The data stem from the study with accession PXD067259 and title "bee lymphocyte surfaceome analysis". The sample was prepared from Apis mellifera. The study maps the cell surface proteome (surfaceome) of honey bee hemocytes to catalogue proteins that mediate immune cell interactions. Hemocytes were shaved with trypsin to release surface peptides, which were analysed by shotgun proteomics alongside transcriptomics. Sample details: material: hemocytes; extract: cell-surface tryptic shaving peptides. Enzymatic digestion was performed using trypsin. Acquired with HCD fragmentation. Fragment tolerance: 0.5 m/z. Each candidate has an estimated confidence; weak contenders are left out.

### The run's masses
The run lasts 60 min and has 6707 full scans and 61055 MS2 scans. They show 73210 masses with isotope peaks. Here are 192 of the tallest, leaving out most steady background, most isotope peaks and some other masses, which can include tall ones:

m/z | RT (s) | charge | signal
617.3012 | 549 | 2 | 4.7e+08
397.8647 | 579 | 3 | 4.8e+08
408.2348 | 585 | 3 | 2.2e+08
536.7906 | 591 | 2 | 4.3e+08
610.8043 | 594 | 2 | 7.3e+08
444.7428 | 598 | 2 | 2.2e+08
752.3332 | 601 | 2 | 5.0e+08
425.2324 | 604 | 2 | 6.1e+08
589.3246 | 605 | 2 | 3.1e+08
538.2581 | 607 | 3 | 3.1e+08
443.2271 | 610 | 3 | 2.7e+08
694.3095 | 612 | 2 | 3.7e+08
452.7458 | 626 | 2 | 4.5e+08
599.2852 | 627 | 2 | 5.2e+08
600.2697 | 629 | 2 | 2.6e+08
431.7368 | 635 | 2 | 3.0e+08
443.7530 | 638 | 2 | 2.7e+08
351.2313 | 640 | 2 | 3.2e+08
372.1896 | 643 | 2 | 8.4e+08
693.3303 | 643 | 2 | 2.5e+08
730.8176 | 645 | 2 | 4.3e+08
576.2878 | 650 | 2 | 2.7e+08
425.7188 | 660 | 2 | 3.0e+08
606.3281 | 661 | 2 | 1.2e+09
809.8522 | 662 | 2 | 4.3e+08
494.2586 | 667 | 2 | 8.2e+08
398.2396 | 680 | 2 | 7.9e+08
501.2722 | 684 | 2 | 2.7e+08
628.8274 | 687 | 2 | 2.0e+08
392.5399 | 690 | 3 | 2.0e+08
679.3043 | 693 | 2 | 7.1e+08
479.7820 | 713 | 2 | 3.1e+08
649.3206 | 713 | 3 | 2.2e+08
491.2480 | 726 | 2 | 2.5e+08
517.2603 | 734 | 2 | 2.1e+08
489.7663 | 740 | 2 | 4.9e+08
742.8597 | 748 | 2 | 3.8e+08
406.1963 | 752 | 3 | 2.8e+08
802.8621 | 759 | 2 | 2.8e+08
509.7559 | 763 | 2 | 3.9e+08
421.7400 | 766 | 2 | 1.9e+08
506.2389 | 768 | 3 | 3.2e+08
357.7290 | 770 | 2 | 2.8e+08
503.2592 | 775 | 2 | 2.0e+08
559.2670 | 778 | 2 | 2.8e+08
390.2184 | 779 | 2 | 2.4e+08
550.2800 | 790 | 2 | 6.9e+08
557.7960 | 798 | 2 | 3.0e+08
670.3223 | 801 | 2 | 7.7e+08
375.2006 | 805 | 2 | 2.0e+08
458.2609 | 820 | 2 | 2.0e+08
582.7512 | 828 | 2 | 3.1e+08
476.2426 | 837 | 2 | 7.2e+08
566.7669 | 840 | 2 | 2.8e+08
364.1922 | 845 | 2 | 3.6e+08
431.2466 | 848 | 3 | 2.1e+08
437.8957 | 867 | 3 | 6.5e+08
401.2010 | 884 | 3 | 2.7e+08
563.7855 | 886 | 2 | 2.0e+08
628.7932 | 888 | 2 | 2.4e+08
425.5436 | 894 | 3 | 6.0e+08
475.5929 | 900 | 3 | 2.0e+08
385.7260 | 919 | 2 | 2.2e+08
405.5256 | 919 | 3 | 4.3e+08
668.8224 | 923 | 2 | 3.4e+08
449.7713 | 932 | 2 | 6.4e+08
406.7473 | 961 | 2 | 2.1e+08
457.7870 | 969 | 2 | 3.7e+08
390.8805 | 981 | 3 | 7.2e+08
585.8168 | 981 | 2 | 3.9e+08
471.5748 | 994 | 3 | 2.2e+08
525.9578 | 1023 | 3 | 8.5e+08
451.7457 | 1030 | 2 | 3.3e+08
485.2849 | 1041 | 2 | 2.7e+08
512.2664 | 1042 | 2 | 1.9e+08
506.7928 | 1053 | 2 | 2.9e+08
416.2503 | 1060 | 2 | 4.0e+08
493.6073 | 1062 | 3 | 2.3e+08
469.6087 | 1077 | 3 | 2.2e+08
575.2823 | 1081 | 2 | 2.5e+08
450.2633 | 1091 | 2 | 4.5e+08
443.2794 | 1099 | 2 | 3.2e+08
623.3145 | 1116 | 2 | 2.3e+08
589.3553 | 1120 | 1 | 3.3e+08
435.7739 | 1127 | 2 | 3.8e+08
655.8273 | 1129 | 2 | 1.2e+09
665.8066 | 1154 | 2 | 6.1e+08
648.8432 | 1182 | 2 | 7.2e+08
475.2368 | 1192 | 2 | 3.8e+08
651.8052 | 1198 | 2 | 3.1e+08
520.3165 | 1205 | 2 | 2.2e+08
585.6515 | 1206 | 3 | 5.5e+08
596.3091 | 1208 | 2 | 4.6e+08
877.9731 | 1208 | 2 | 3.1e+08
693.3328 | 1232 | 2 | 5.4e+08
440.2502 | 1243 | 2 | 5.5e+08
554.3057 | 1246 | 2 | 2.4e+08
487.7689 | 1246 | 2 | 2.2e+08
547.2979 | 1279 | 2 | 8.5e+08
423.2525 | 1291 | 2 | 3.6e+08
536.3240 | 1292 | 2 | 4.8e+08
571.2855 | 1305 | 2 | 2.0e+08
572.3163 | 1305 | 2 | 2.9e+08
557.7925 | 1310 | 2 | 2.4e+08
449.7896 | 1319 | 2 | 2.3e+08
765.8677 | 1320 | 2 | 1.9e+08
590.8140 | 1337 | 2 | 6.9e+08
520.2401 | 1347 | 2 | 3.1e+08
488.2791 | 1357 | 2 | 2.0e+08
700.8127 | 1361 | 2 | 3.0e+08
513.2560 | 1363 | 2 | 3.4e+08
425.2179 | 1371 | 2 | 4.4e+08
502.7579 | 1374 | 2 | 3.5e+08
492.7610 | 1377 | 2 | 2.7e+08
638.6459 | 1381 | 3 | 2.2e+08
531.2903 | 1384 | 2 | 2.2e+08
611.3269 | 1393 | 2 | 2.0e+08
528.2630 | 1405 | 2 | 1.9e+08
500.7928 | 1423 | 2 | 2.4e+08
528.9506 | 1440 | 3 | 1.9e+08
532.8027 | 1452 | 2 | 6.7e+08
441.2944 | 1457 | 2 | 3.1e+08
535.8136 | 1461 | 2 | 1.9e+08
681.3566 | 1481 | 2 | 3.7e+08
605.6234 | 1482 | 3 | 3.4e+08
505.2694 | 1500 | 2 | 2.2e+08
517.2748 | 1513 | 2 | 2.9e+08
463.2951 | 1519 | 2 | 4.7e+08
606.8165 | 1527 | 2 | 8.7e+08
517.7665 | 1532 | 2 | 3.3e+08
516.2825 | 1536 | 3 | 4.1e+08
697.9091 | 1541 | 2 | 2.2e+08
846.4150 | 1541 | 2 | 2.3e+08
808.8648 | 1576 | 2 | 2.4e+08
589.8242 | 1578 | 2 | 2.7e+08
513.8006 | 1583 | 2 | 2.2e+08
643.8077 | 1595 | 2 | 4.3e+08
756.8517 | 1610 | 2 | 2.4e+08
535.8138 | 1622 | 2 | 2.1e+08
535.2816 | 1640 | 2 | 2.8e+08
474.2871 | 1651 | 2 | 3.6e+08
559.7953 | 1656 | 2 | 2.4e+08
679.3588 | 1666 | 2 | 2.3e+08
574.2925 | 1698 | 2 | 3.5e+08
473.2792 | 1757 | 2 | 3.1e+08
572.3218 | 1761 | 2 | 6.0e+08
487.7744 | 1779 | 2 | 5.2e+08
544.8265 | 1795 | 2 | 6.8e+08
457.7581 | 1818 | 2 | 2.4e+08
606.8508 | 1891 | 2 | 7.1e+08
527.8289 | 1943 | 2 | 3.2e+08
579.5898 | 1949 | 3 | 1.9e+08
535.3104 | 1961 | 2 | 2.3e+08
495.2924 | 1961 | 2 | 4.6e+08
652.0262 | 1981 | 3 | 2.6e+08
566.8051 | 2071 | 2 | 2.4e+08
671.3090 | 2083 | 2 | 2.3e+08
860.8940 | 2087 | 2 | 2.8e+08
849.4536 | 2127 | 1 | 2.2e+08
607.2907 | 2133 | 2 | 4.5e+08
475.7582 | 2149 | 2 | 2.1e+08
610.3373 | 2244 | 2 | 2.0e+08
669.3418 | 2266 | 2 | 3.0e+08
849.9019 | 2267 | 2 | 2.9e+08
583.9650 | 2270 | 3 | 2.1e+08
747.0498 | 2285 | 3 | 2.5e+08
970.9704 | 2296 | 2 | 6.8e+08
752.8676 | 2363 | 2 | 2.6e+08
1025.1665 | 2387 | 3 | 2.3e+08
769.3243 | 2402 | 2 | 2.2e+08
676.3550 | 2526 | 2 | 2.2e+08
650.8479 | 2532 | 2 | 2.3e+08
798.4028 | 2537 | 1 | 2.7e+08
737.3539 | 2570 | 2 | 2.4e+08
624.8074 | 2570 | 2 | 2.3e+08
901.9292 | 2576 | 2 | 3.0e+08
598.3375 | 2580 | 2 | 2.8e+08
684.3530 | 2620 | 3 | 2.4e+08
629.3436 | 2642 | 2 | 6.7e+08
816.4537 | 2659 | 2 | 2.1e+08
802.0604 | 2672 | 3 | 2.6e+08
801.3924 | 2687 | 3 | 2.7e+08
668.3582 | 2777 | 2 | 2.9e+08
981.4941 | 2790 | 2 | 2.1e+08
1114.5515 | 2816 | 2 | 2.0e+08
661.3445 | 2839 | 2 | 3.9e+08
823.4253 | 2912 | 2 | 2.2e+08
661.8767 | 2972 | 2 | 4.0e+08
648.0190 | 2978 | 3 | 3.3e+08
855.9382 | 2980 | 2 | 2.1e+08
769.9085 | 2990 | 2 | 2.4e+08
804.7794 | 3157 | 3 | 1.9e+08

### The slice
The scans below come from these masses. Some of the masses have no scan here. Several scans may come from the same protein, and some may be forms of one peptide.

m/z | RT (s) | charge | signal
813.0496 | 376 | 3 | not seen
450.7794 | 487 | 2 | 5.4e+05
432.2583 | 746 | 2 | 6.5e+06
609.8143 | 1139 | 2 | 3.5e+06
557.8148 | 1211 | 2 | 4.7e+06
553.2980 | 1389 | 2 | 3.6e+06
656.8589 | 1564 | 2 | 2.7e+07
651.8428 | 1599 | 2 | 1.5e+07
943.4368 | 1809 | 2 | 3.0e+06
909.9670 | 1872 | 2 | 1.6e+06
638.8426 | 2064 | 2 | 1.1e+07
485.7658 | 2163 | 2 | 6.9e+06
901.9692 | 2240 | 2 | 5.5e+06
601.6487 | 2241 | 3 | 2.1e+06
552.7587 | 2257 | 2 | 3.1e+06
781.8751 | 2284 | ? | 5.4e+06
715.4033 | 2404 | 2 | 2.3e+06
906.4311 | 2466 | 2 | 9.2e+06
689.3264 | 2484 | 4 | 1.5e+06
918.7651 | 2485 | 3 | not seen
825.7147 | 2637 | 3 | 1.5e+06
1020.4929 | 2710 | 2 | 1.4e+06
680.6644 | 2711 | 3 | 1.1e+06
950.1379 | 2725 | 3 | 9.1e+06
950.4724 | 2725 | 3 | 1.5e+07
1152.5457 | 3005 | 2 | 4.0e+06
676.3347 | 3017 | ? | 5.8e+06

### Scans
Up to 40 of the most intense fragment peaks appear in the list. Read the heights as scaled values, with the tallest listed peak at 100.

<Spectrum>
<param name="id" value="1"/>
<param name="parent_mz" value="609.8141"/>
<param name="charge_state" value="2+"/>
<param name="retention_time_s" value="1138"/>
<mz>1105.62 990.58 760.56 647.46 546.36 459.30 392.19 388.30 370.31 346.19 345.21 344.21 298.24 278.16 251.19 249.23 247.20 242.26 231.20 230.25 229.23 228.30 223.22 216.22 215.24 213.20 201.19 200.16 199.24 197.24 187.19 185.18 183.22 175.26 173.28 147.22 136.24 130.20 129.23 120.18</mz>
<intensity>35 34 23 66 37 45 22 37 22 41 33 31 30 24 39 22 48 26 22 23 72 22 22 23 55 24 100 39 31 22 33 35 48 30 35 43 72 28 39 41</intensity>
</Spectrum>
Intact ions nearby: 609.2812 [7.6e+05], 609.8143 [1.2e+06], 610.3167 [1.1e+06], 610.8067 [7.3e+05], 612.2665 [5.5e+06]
Best match: IDDDITSAQLK
Assignment confidence: almost certain, 99%
Protein: G kinase-anchoring protein 1 (411970, A0A7M7R7C1)
Fragment annotation:
129.23: y1-H2O
147.22: y1
201.19: a2
229.23: b2
242.26: y2-H2O
344.21: b3
370.31: y3-H2O
388.30: y3
459.30: y4 or b4
546.36: y5
647.46: y6
760.56: y7
990.58: y9
1105.62: y10

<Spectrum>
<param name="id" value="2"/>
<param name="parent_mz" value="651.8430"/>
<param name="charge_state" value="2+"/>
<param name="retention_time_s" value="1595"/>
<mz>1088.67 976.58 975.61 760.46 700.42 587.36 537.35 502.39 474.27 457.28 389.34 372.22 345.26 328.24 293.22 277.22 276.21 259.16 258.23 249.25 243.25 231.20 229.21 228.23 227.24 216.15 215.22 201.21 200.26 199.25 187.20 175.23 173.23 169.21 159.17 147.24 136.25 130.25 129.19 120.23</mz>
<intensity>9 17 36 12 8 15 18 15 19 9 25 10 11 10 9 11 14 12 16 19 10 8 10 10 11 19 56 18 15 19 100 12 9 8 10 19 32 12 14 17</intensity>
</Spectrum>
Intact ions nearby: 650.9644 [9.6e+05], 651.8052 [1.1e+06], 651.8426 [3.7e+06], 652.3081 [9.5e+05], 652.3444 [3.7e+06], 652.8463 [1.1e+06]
Best match: DVISQEEILEK
Assignment confidence: almost certain, 99%
Protein: Uncharacterized protein LOC113219417 (LOC113219417, A0A7M7MXG2)
Fragment annotation:
129.19: y1-H2O
147.24: y1
187.20: a2
215.22: b2
258.23: y2-H2O
276.21: y2
328.24: b3
389.34: y3
502.39: y4
760.46: y6
975.61: y8
976.58: y8 M+1
1088.67: y9

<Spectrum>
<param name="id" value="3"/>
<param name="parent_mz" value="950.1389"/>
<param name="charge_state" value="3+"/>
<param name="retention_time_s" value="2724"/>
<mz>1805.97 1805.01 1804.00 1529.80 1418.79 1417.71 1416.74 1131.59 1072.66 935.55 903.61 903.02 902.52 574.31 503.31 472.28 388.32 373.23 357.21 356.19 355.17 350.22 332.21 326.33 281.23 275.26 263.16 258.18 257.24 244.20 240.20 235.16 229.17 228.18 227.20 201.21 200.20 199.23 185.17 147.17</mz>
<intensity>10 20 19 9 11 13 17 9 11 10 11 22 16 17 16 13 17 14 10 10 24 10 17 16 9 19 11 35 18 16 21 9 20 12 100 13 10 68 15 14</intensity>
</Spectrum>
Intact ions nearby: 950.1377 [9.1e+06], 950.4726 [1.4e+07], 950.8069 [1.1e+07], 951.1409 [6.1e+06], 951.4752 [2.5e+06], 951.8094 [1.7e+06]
Best match: ILVEQDFSLPSNSGSTTHFDVADIQK
Assignment confidence: highly likely, 90%
Protein: Uncharacterized protein LOC113219417 (LOC113219417, A0A7M7MXG2)
Fragment annotation:
147.17: y1
199.23: a2
227.20: b2
257.24: y2-H2O
258.18: y2-NH3
275.26: y2
326.33: b3
388.32: y3
503.31: y4
574.31: y5
902.52: y17(2+)
935.55: y8
1072.66: y9
1804.00: y17
1805.01: y17 M+1

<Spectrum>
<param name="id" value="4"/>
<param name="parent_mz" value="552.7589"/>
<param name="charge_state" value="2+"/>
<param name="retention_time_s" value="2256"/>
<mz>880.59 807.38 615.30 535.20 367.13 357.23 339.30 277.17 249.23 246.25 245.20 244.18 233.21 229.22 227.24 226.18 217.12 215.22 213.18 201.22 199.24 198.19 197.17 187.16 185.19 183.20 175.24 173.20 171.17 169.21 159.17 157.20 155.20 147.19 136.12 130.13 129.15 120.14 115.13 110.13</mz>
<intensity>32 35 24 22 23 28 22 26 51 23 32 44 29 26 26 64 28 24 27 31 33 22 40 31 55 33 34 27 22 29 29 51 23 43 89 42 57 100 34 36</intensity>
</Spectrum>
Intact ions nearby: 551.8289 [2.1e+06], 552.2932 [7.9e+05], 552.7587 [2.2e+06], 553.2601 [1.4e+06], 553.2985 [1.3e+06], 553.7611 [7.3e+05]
Best match: no confident match

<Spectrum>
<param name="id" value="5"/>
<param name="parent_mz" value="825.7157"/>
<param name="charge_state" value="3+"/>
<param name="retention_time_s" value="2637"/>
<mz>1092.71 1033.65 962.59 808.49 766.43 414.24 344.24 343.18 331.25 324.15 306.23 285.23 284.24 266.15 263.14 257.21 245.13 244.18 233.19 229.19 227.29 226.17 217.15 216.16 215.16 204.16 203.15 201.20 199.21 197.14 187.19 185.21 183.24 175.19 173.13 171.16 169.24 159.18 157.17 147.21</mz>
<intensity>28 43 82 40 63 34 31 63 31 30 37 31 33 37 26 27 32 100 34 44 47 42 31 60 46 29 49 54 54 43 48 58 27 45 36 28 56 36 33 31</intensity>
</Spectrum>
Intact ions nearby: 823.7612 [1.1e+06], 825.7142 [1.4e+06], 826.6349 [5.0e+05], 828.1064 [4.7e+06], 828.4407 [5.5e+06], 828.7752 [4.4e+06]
Best match: NEVTLEFHQNDDAPVSLMEMR
Assignment confidence: highly likely, 90%
Protein: FACT complex subunit SSRP1 (726058, A0A7M7FYU6)
Fragment annotation:
157.17: y1-H2O
175.19: y1
216.16: a2
226.17: b2-H2O
244.18: b2
306.23: y2
343.18: b3
766.43: y6
962.59: y8
1033.65: y9

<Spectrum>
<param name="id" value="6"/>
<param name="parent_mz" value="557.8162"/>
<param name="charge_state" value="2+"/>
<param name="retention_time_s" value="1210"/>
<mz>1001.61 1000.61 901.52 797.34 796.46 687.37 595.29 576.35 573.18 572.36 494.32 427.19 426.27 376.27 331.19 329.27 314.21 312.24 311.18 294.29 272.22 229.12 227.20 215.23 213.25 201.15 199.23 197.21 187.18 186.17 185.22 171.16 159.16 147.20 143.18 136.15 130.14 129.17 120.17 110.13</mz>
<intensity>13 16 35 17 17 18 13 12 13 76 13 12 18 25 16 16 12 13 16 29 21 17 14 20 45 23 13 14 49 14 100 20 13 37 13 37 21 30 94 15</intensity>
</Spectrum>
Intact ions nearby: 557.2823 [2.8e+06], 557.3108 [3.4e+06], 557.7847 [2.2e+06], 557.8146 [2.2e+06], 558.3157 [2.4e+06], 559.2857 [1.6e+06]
Best match: LTDQHLIFK
Assignment confidence: almost certain, 99%
Protein: FACT complex subunit SSRP1 (726058, A0A7M7FYU6)
Fragment annotation:
110.13: immonium H
120.17: immonium F
129.17: y1-H2O
147.20: y1
187.18: a2
197.21: b2-H2O
215.23: b2
294.29: y2
329.27: y5(2+)
595.29: b5

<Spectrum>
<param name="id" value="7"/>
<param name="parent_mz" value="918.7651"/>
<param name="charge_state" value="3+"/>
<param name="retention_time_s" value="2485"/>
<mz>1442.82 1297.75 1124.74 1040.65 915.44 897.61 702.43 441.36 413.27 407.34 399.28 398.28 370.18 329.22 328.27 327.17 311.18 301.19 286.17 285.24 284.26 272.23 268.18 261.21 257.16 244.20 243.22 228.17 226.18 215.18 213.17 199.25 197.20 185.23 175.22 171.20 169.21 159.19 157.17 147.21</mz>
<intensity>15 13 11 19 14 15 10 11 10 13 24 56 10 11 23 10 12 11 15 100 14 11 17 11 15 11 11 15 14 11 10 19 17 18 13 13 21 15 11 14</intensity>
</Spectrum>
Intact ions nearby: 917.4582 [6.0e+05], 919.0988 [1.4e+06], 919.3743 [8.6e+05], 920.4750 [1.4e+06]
Best match: FHIPVSDSADQDPVEAFHQQVMEK
Assignment confidence: highly likely, 90%
Protein: FACT complex subunit SSRP1 (726058, A0A7M7FYU6)
Fragment annotation:
147.21: y1
257.16: a2
285.24: b2
398.28: b3
407.34: y3
1442.82: y12

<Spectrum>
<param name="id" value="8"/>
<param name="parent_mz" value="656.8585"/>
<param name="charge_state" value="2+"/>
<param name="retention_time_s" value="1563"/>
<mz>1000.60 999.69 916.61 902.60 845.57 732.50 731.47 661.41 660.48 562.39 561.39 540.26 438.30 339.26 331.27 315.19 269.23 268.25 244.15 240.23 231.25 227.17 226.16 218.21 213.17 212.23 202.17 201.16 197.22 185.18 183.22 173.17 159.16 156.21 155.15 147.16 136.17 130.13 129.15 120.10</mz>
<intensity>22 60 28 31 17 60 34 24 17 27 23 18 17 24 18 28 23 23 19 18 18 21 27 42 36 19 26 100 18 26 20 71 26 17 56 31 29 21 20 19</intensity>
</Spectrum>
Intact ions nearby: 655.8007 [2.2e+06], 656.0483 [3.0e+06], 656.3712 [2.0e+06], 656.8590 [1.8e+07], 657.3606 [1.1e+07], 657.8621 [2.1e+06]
Best match: AENPGIAVTEIAK
Assignment confidence: almost certain, 99%
Protein: FACT complex subunit SSRP1 (726058, A0A7M7FYU6)
Fragment annotation:
129.15: y1-H2O
130.13: y1-NH3
147.16: y1
173.17: a2
183.22: b2-H2O
201.16: b2
218.21: y2
315.19: b3
331.27: y3
561.39: y5
660.48: y6
731.47: y7

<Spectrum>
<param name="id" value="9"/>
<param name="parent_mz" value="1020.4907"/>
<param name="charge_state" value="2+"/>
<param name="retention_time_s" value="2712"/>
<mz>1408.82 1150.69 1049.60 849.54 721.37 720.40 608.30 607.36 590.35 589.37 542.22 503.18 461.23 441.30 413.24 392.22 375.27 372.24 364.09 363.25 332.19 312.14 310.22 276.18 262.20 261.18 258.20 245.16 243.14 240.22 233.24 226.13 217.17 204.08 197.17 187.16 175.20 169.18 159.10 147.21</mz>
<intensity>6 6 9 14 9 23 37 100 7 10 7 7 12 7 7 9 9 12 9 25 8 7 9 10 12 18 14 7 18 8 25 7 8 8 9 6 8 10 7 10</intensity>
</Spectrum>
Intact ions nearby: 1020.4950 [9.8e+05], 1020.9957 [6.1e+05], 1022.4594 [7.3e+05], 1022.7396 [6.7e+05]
Best match: LFNQEEETSIELPFSEK
Assignment confidence: almost certain, 99%
Protein: FACT complex subunit SSRP1 (726058, A0A7M7FYU6)
Fragment annotation:
147.21: y1
233.24: a2
243.14: b2-H2O
258.20: y2-H2O
261.18: b2
276.18: y2
363.25: y3
375.27: b3
503.18: b4
589.37: y5-H2O
607.36: y5
608.30: y5 M+1
720.40: y6
721.37: y6 M+1
849.54: y7
1049.60: y9
1150.69: y10
1408.82: y12

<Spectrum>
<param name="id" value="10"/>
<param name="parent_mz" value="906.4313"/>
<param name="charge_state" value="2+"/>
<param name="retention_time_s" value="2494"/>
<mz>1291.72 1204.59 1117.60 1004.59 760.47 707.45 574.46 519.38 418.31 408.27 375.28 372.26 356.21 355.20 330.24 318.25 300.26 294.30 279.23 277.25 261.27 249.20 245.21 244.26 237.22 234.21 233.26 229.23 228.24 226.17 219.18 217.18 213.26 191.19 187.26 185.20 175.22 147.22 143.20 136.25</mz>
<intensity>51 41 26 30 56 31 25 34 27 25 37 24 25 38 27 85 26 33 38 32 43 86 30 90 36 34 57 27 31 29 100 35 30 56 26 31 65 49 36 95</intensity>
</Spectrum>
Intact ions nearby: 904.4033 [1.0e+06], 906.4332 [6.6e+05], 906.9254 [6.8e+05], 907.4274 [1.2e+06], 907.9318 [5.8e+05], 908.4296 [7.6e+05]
Best match: SMVLMDTGESEIFQPK
Assignment confidence: highly likely, 90%
Protein: Uncharacterized protein LOC725889 (LOC725889, A0A7M7G2K6)
Fragment annotation:
147.22: y1
191.19: a2
219.18: b2
226.17: y2-H2O
244.26: y2
300.26: b3-H2O
318.25: b3
372.26: y3
519.38: y4
760.47: b7-H2O
1117.60: y10-H2O

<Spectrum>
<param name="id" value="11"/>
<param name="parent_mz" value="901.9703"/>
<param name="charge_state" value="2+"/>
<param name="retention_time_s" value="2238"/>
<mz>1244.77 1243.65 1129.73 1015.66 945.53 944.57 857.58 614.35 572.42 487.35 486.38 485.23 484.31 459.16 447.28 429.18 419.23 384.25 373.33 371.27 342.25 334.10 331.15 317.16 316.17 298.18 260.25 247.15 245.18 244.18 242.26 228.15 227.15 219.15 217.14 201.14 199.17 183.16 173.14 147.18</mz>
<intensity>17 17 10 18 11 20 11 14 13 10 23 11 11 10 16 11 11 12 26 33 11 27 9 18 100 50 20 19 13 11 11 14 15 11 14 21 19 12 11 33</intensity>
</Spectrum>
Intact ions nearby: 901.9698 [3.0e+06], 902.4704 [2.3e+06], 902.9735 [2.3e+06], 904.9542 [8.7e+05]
Best match: LSDMLNNASNEQLLIK
Assignment confidence: almost certain, 99%
Protein: Uncharacterized protein LOC113219417 (LOC113219417, A0A7M7MXG2)
Fragment annotation:
147.18: y1
173.14: a2
183.16: b2-H2O
201.14: b2
242.26: y2-H2O
260.25: y2
298.18: b3-H2O
316.17: b3
373.33: y3
419.23: a4
429.18: b4-H2O
447.28: b4
486.38: y4
487.35: y4 M+1
614.35: y5
857.58: y7
944.57: y8
945.53: y8 M+1
1015.66: y9
1129.73: y10
1243.65: y11
1244.77: y11 M+1

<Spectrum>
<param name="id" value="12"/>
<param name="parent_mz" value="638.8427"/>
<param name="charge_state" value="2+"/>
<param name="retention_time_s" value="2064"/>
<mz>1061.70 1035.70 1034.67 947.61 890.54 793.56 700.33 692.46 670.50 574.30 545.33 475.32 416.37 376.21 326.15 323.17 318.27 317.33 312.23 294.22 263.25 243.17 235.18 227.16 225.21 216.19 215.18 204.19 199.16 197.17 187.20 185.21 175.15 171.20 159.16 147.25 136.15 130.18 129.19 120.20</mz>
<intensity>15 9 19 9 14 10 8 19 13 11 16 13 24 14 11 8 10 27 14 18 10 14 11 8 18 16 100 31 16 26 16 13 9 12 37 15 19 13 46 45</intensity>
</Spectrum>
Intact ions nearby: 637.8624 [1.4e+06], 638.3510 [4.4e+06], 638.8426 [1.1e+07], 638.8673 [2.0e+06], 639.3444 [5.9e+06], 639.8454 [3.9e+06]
Best match: ELSGPTFEVLGK
Assignment confidence: almost certain, 99%
Protein: FACT complex subunit SSRP1 (726058, A0A7M7FYU6)
Fragment annotation:
120.20: immonium F
129.19: y1-H2O
147.25: y1
187.20: y2-NH3
204.19: y2
215.18: a2
225.21: b2-H2O
243.17: b2
312.23: b3-H2O
317.33: y3
416.37: y4
545.33: y5
574.30: y11(2+)
692.46: y6
793.56: y7
890.54: y8
947.61: y9
1034.67: y10
1035.70: y10 M+1

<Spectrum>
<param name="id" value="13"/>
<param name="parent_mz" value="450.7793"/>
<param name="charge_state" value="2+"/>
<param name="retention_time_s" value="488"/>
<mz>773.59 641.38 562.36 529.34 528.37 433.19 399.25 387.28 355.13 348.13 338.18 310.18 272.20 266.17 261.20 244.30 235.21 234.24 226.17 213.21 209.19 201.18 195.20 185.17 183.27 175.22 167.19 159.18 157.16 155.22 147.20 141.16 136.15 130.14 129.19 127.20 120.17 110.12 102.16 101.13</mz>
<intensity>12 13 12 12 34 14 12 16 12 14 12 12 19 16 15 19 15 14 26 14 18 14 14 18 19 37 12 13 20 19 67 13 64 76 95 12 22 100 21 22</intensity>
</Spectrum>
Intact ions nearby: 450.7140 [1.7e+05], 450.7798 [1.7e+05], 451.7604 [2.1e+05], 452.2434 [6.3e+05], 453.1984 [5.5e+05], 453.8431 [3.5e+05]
Best match: KPISQLSK
Assignment confidence: highly likely, 90%
Protein: Histidine triad nucleotide-binding protein 1 (LOC102656183, A0A7M7LM05)
Fragment annotation:
101.13: a1
129.19: y1-H2O
147.20: y1
209.19: b2-NH3
226.17: b2
234.24: y2
338.18: y6(2+)
562.36: y5

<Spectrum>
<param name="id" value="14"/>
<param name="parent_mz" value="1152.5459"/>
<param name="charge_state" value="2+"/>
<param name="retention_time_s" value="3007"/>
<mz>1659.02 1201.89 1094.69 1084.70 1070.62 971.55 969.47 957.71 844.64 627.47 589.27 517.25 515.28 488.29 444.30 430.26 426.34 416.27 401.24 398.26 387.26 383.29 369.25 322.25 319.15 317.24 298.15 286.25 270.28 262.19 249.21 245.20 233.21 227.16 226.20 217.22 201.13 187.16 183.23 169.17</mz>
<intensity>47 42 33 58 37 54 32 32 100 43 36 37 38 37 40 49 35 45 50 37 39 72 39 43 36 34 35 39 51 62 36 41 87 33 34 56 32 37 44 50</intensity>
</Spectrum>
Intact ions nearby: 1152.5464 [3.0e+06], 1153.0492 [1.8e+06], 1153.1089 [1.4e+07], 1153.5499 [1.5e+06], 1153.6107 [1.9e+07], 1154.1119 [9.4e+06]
Best match: unknown

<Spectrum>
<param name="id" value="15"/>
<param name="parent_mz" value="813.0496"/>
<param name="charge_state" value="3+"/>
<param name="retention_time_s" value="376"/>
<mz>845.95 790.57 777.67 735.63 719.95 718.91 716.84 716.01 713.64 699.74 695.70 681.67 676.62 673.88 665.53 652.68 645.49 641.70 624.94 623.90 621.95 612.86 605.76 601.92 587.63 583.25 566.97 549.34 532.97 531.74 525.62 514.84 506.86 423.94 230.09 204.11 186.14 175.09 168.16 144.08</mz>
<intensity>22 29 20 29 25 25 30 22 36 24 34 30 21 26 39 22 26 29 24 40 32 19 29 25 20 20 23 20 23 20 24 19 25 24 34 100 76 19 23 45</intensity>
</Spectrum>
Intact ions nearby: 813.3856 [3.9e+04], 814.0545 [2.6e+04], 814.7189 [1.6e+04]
Best match: no peptide assigned

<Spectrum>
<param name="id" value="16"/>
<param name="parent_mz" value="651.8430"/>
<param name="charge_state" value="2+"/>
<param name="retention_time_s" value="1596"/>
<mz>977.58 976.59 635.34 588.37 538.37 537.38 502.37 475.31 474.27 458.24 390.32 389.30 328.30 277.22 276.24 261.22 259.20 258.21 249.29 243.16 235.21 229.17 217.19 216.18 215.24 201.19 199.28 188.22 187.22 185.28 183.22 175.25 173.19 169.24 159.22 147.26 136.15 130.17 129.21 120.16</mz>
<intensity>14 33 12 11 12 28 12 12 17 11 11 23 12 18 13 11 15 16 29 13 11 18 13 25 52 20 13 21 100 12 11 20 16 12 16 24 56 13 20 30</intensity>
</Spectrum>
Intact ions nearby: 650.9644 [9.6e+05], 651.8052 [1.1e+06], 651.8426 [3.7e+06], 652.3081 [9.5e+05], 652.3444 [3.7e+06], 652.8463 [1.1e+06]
Same precursor as scan 2 and at about the same time. The peaks in common include scan 2's b2, b3, y1, y2, y3 and y4.
Best match: DVISQEEILEK
Assignment confidence: almost certain, 99%
Protein: Uncharacterized protein LOC113219417 (LOC113219417, A0A7M7MXG2)
Fragment annotation:
129.21: y1-H2O
147.26: y1
187.22: a2
215.24: b2
258.21: y2-H2O
276.24: y2
328.30: b3
389.30: y3
502.37: y4

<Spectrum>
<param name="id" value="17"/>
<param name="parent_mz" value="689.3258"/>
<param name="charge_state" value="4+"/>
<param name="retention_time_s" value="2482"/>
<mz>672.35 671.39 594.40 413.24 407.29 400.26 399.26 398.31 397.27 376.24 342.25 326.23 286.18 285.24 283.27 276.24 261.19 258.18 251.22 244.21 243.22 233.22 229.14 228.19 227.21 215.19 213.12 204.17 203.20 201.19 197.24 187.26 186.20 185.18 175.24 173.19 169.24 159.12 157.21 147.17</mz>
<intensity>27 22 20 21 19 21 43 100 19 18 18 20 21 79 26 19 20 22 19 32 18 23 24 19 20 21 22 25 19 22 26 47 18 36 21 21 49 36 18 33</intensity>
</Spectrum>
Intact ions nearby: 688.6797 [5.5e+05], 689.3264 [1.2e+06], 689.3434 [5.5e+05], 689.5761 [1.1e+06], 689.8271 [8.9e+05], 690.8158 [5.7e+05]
Same neutral mass as scan 7, at another charge and at about the same time. Shared peaks include that scan's b2, b3, y1 and y3.
Best match: FHIPVSDSADQDPVEAFHQQVMEK
Assignment confidence: highly likely, 90%
Protein: FACT complex subunit SSRP1 (726058, A0A7M7FYU6)
Fragment annotation:
147.17: y1
258.18: y2-H2O
276.24: y2
285.24: b2
398.31: b3
407.29: y3
594.40: b5

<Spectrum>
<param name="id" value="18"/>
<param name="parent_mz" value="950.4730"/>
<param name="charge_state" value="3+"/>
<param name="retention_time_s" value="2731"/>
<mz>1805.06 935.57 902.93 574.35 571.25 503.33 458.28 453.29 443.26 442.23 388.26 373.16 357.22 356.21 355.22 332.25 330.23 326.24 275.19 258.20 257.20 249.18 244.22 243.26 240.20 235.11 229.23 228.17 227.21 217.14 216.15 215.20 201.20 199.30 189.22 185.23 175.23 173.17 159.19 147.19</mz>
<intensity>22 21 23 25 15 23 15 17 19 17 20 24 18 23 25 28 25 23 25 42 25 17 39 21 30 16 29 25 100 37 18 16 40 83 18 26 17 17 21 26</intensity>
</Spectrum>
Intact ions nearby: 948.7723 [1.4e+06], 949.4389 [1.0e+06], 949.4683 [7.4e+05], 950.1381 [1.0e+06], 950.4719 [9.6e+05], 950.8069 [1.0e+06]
Best match: ILVEQDFSLPSNSGSTTHFDVADIQK as its M+1 isotope
Assignment confidence: highly likely, 85%
Protein: Uncharacterized protein LOC113219417 (LOC113219417, A0A7M7MXG2)
Fragment annotation:
147.19: y1
199.30: a2
227.21: b2
257.20: y2-H2O
258.20: y2-NH3
275.19: y2
326.24: b3
388.26: y3
503.33: y4
574.35: y5
935.57: y8

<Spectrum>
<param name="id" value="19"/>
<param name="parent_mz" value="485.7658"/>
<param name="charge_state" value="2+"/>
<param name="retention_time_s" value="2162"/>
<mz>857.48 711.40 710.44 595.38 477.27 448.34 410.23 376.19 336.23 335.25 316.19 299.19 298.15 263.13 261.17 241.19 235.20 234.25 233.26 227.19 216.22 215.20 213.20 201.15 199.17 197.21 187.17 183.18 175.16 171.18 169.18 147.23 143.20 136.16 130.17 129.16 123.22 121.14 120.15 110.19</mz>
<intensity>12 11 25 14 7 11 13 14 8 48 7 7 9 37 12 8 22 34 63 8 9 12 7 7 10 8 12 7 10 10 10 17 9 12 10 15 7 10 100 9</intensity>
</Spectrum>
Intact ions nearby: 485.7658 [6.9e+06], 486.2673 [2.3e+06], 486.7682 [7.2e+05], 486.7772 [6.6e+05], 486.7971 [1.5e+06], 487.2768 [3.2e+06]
Best match: LFDFITSK
Assignment confidence: almost certain, 99%
Protein: FACT complex subunit SSRP1 (726058, A0A7M7FYU6)
Fragment annotation:
120.15: immonium F
129.16: y1-H2O
147.23: y1
233.26: a2
261.17: b2
298.15: y5(2+)
335.25: y3
376.19: b3
448.34: y4
595.38: y5
710.44: y6
711.40: y6 M+1
857.48: y7

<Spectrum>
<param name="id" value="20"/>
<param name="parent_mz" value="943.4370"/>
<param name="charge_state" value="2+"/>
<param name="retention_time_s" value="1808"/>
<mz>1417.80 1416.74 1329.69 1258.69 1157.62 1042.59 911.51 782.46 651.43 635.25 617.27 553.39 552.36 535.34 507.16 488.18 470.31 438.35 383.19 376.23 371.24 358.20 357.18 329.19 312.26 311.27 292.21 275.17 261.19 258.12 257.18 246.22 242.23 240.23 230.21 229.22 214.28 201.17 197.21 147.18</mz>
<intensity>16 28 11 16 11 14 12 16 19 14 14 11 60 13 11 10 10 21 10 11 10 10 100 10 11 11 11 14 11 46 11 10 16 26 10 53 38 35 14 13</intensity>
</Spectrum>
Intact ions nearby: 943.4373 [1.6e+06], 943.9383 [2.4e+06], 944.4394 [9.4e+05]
Best match: VEQISATDMEMVNYQK
Assignment confidence: almost certain, 99%
Protein: FACT complex subunit SSRP1 (726058, A0A7M7FYU6)
Fragment annotation:
147.18: y1
201.17: a2
229.22: b2
257.18: y2-H2O
275.17: y2
329.19: a3
357.18: b3
358.20: b3 M+1
438.35: y3
470.31: b4
535.34: y4-NH3
552.36: y4
553.39: y4 M+1
651.43: y5
782.46: y6
911.51: y7
1042.59: y8
1157.62: y9
1258.69: y10
1329.69: y11
1416.74: y12
1417.80: y12 M+1

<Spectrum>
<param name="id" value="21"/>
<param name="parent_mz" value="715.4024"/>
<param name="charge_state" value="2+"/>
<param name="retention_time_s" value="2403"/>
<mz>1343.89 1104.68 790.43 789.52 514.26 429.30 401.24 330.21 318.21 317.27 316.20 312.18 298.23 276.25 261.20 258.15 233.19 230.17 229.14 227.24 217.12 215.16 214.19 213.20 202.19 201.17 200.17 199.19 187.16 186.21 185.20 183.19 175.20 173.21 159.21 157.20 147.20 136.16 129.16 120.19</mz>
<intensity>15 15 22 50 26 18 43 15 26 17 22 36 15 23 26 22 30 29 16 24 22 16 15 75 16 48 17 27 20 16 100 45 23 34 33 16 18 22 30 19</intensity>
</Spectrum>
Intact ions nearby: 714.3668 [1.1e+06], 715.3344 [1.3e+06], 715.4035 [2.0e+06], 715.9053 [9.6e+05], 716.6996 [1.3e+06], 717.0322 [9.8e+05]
Best match: VLLSEVPTMAIEK
Assignment confidence: highly likely, 90%
Protein: DNA-directed RNA polymerases I and III subunit RPAC1 (411510, A0A7M7GXE5)
Fragment annotation:
129.16: y1-H2O
147.20: y1
185.20: a2
213.20: b2
258.15: y2-H2O
276.25: y2
298.23: a3
514.26: a5
789.52: y7
790.43: y7 M+1
1104.68: y10

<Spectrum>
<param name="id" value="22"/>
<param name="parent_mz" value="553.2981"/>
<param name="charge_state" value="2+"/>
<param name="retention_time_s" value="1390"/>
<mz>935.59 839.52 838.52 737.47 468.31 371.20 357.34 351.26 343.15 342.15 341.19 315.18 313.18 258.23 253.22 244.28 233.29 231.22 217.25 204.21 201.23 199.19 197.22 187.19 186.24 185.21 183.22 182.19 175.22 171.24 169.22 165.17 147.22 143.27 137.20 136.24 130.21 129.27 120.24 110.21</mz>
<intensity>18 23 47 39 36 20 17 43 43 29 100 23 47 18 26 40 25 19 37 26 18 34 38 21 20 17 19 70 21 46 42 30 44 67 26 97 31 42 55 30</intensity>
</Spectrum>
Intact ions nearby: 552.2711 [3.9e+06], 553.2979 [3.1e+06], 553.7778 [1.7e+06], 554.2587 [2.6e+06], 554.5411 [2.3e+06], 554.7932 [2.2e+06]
Best match: AVPTGDTIFGK
Assignment confidence: almost certain, 99%
Protein: Histidine triad nucleotide-binding protein 1 (LOC102656183, A0A7M7LM05)
Fragment annotation:
120.24: immonium F
129.27: y1-H2O
143.27: a2
147.22: y1
171.24: b2
186.24: y2-H2O
187.19: y2-NH3
204.21: y2
351.26: y3
468.31: y9(2+)
737.47: y7
838.52: y8
839.52: y8 M+1
935.59: y9

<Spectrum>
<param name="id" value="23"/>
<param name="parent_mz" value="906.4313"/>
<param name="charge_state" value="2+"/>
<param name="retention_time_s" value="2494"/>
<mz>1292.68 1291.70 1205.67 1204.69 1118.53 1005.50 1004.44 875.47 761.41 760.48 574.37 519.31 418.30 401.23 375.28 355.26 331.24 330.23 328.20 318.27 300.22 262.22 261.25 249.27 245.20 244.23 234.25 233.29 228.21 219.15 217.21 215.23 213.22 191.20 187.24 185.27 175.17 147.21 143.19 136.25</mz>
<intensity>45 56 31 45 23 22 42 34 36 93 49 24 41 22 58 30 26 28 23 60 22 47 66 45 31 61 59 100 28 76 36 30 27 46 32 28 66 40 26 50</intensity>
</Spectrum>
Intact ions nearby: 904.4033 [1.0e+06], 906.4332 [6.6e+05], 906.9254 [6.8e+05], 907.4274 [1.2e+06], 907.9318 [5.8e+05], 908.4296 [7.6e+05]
Same precursor as scan 10 and at about the same time. Shared peaks include that scan's b2, b3, y1, y2 and y4.
Best match: SMVLMDTGESEIFQPK
Assignment confidence: highly likely, 90%
Protein: Uncharacterized protein LOC725889 (LOC725889, A0A7M7G2K6)
Fragment annotation:
147.21: y1
191.20: a2
219.15: b2
244.23: y2
300.22: b3-H2O
318.27: b3
355.26: y3-NH3
519.31: y4
760.48: b7-H2O
1118.53: y10-NH3

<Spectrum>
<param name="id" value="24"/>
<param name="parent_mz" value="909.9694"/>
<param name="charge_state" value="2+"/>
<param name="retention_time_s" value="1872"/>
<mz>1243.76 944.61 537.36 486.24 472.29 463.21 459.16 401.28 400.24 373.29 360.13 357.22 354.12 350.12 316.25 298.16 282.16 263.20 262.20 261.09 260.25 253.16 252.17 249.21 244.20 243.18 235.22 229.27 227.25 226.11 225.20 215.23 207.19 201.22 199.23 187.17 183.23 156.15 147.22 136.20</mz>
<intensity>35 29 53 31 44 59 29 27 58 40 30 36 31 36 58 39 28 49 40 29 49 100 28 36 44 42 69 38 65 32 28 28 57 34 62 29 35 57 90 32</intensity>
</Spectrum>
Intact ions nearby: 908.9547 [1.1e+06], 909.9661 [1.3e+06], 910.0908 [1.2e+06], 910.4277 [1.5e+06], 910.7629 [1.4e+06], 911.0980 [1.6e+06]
Against scan 11, this peptide measures about 16.00 Da heavier. The peaks in common include scan 11's b2, b3, y1, y2, y3, y8 and y11. Shifted by that mass: that scan's b4 to 463.21.
Best match: LSDM[+15.9949]LNNASNEQLLIK
Assignment confidence: almost certain, 99%
Protein: Uncharacterized protein LOC113219417 (LOC113219417, A0A7M7MXG2)
Fragment annotation:
147.22: y1
183.23: b2-H2O
201.22: b2
260.25: y2
298.16: b3-H2O
316.25: b3
373.29: y3
463.21: b4
944.61: y8
1243.76: y11

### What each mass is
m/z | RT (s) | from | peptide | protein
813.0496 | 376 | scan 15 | unknown | -
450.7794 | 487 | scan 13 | KPISQLSK | Histidine triad nucleotide-binding protein 1 (A0A7M7LM05)
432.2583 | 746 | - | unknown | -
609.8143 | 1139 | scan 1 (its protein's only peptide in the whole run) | IDDDITSAQLK | G kinase-anchoring protein 1 (A0A7M7R7C1) (rests on one peptide)
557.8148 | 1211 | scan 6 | LTDQHLIFK | FACT complex subunit SSRP1 (A0A7M7FYU6)
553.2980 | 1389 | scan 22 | AVPTGDTIFGK | Histidine triad nucleotide-binding protein 1 (A0A7M7LM05)
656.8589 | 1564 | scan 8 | AENPGIAVTEIAK | FACT complex subunit SSRP1 (A0A7M7FYU6)
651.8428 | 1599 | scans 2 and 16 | DVISQEEILEK | Uncharacterized protein LOC113219417 (A0A7M7MXG2)
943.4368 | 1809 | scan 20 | VEQISATDMEMVNYQK | FACT complex subunit SSRP1 (A0A7M7FYU6)
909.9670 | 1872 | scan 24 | LSDM[+15.9949]LNNASNEQLLIK | Uncharacterized protein LOC113219417 (A0A7M7MXG2)
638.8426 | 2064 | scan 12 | ELSGPTFEVLGK | FACT complex subunit SSRP1 (A0A7M7FYU6)
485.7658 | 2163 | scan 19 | LFDFITSK | FACT complex subunit SSRP1 (A0A7M7FYU6)
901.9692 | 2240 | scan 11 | LSDMLNNASNEQLLIK | Uncharacterized protein LOC113219417 (A0A7M7MXG2)
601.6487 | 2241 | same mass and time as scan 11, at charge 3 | LSDMLNNASNEQLLIK | Uncharacterized protein LOC113219417 (A0A7M7MXG2)
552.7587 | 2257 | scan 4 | unknown | -
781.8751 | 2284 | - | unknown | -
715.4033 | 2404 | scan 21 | VLLSEVPTMAIEK | DNA-directed RNA polymerases I and III subunit RPAC1 (A0A7M7GXE5)
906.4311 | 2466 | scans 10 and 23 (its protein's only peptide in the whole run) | SMVLMDTGESEIFQPK | Uncharacterized protein LOC725889 (A0A7M7G2K6) (rests on one peptide)
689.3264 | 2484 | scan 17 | FHIPVSDSADQDPVEAFHQQVMEK | FACT complex subunit SSRP1 (A0A7M7FYU6)
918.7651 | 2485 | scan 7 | FHIPVSDSADQDPVEAFHQQVMEK | FACT complex subunit SSRP1 (A0A7M7FYU6)
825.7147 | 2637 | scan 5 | NEVTLEFHQNDDAPVSLMEMR | FACT complex subunit SSRP1 (A0A7M7FYU6)
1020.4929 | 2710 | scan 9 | LFNQEEETSIELPFSEK | FACT complex subunit SSRP1 (A0A7M7FYU6)
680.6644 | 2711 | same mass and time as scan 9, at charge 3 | LFNQEEETSIELPFSEK | FACT complex subunit SSRP1 (A0A7M7FYU6)
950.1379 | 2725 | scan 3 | ILVEQDFSLPSNSGSTTHFDVADIQK | Uncharacterized protein LOC113219417 (A0A7M7MXG2)
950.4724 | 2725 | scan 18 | ILVEQDFSLPSNSGSTTHFDVADIQK as its M+1 isotope | Uncharacterized protein LOC113219417 (A0A7M7MXG2)
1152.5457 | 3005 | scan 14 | unknown | -
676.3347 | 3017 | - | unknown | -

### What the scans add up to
- Scans 2, 3, 11, 16, 18 and 24: 3 peptides of Uncharacterized protein LOC113219417 (LOC113219417, A0A7M7MXG2). These scans cover residues 9-24, 35-45 and 82-107 of its 126 residues.
- Scans 5, 6, 7, 8, 9, 12, 17, 19 and 20: 8 peptides of FACT complex subunit SSRP1 (726058, A0A7M7FYU6). These scans cover residues 24-32, 39-54, 143-187, 275-291, 304-315, 413-420 and 569-581 of its 728 residues.
- Scans 13 and 22: 2 peptides of Histidine triad nucleotide-binding protein 1 (LOC102656183, A0A7M7LM05). These scans cover residues 42-52 and 89-96 of its 157 residues.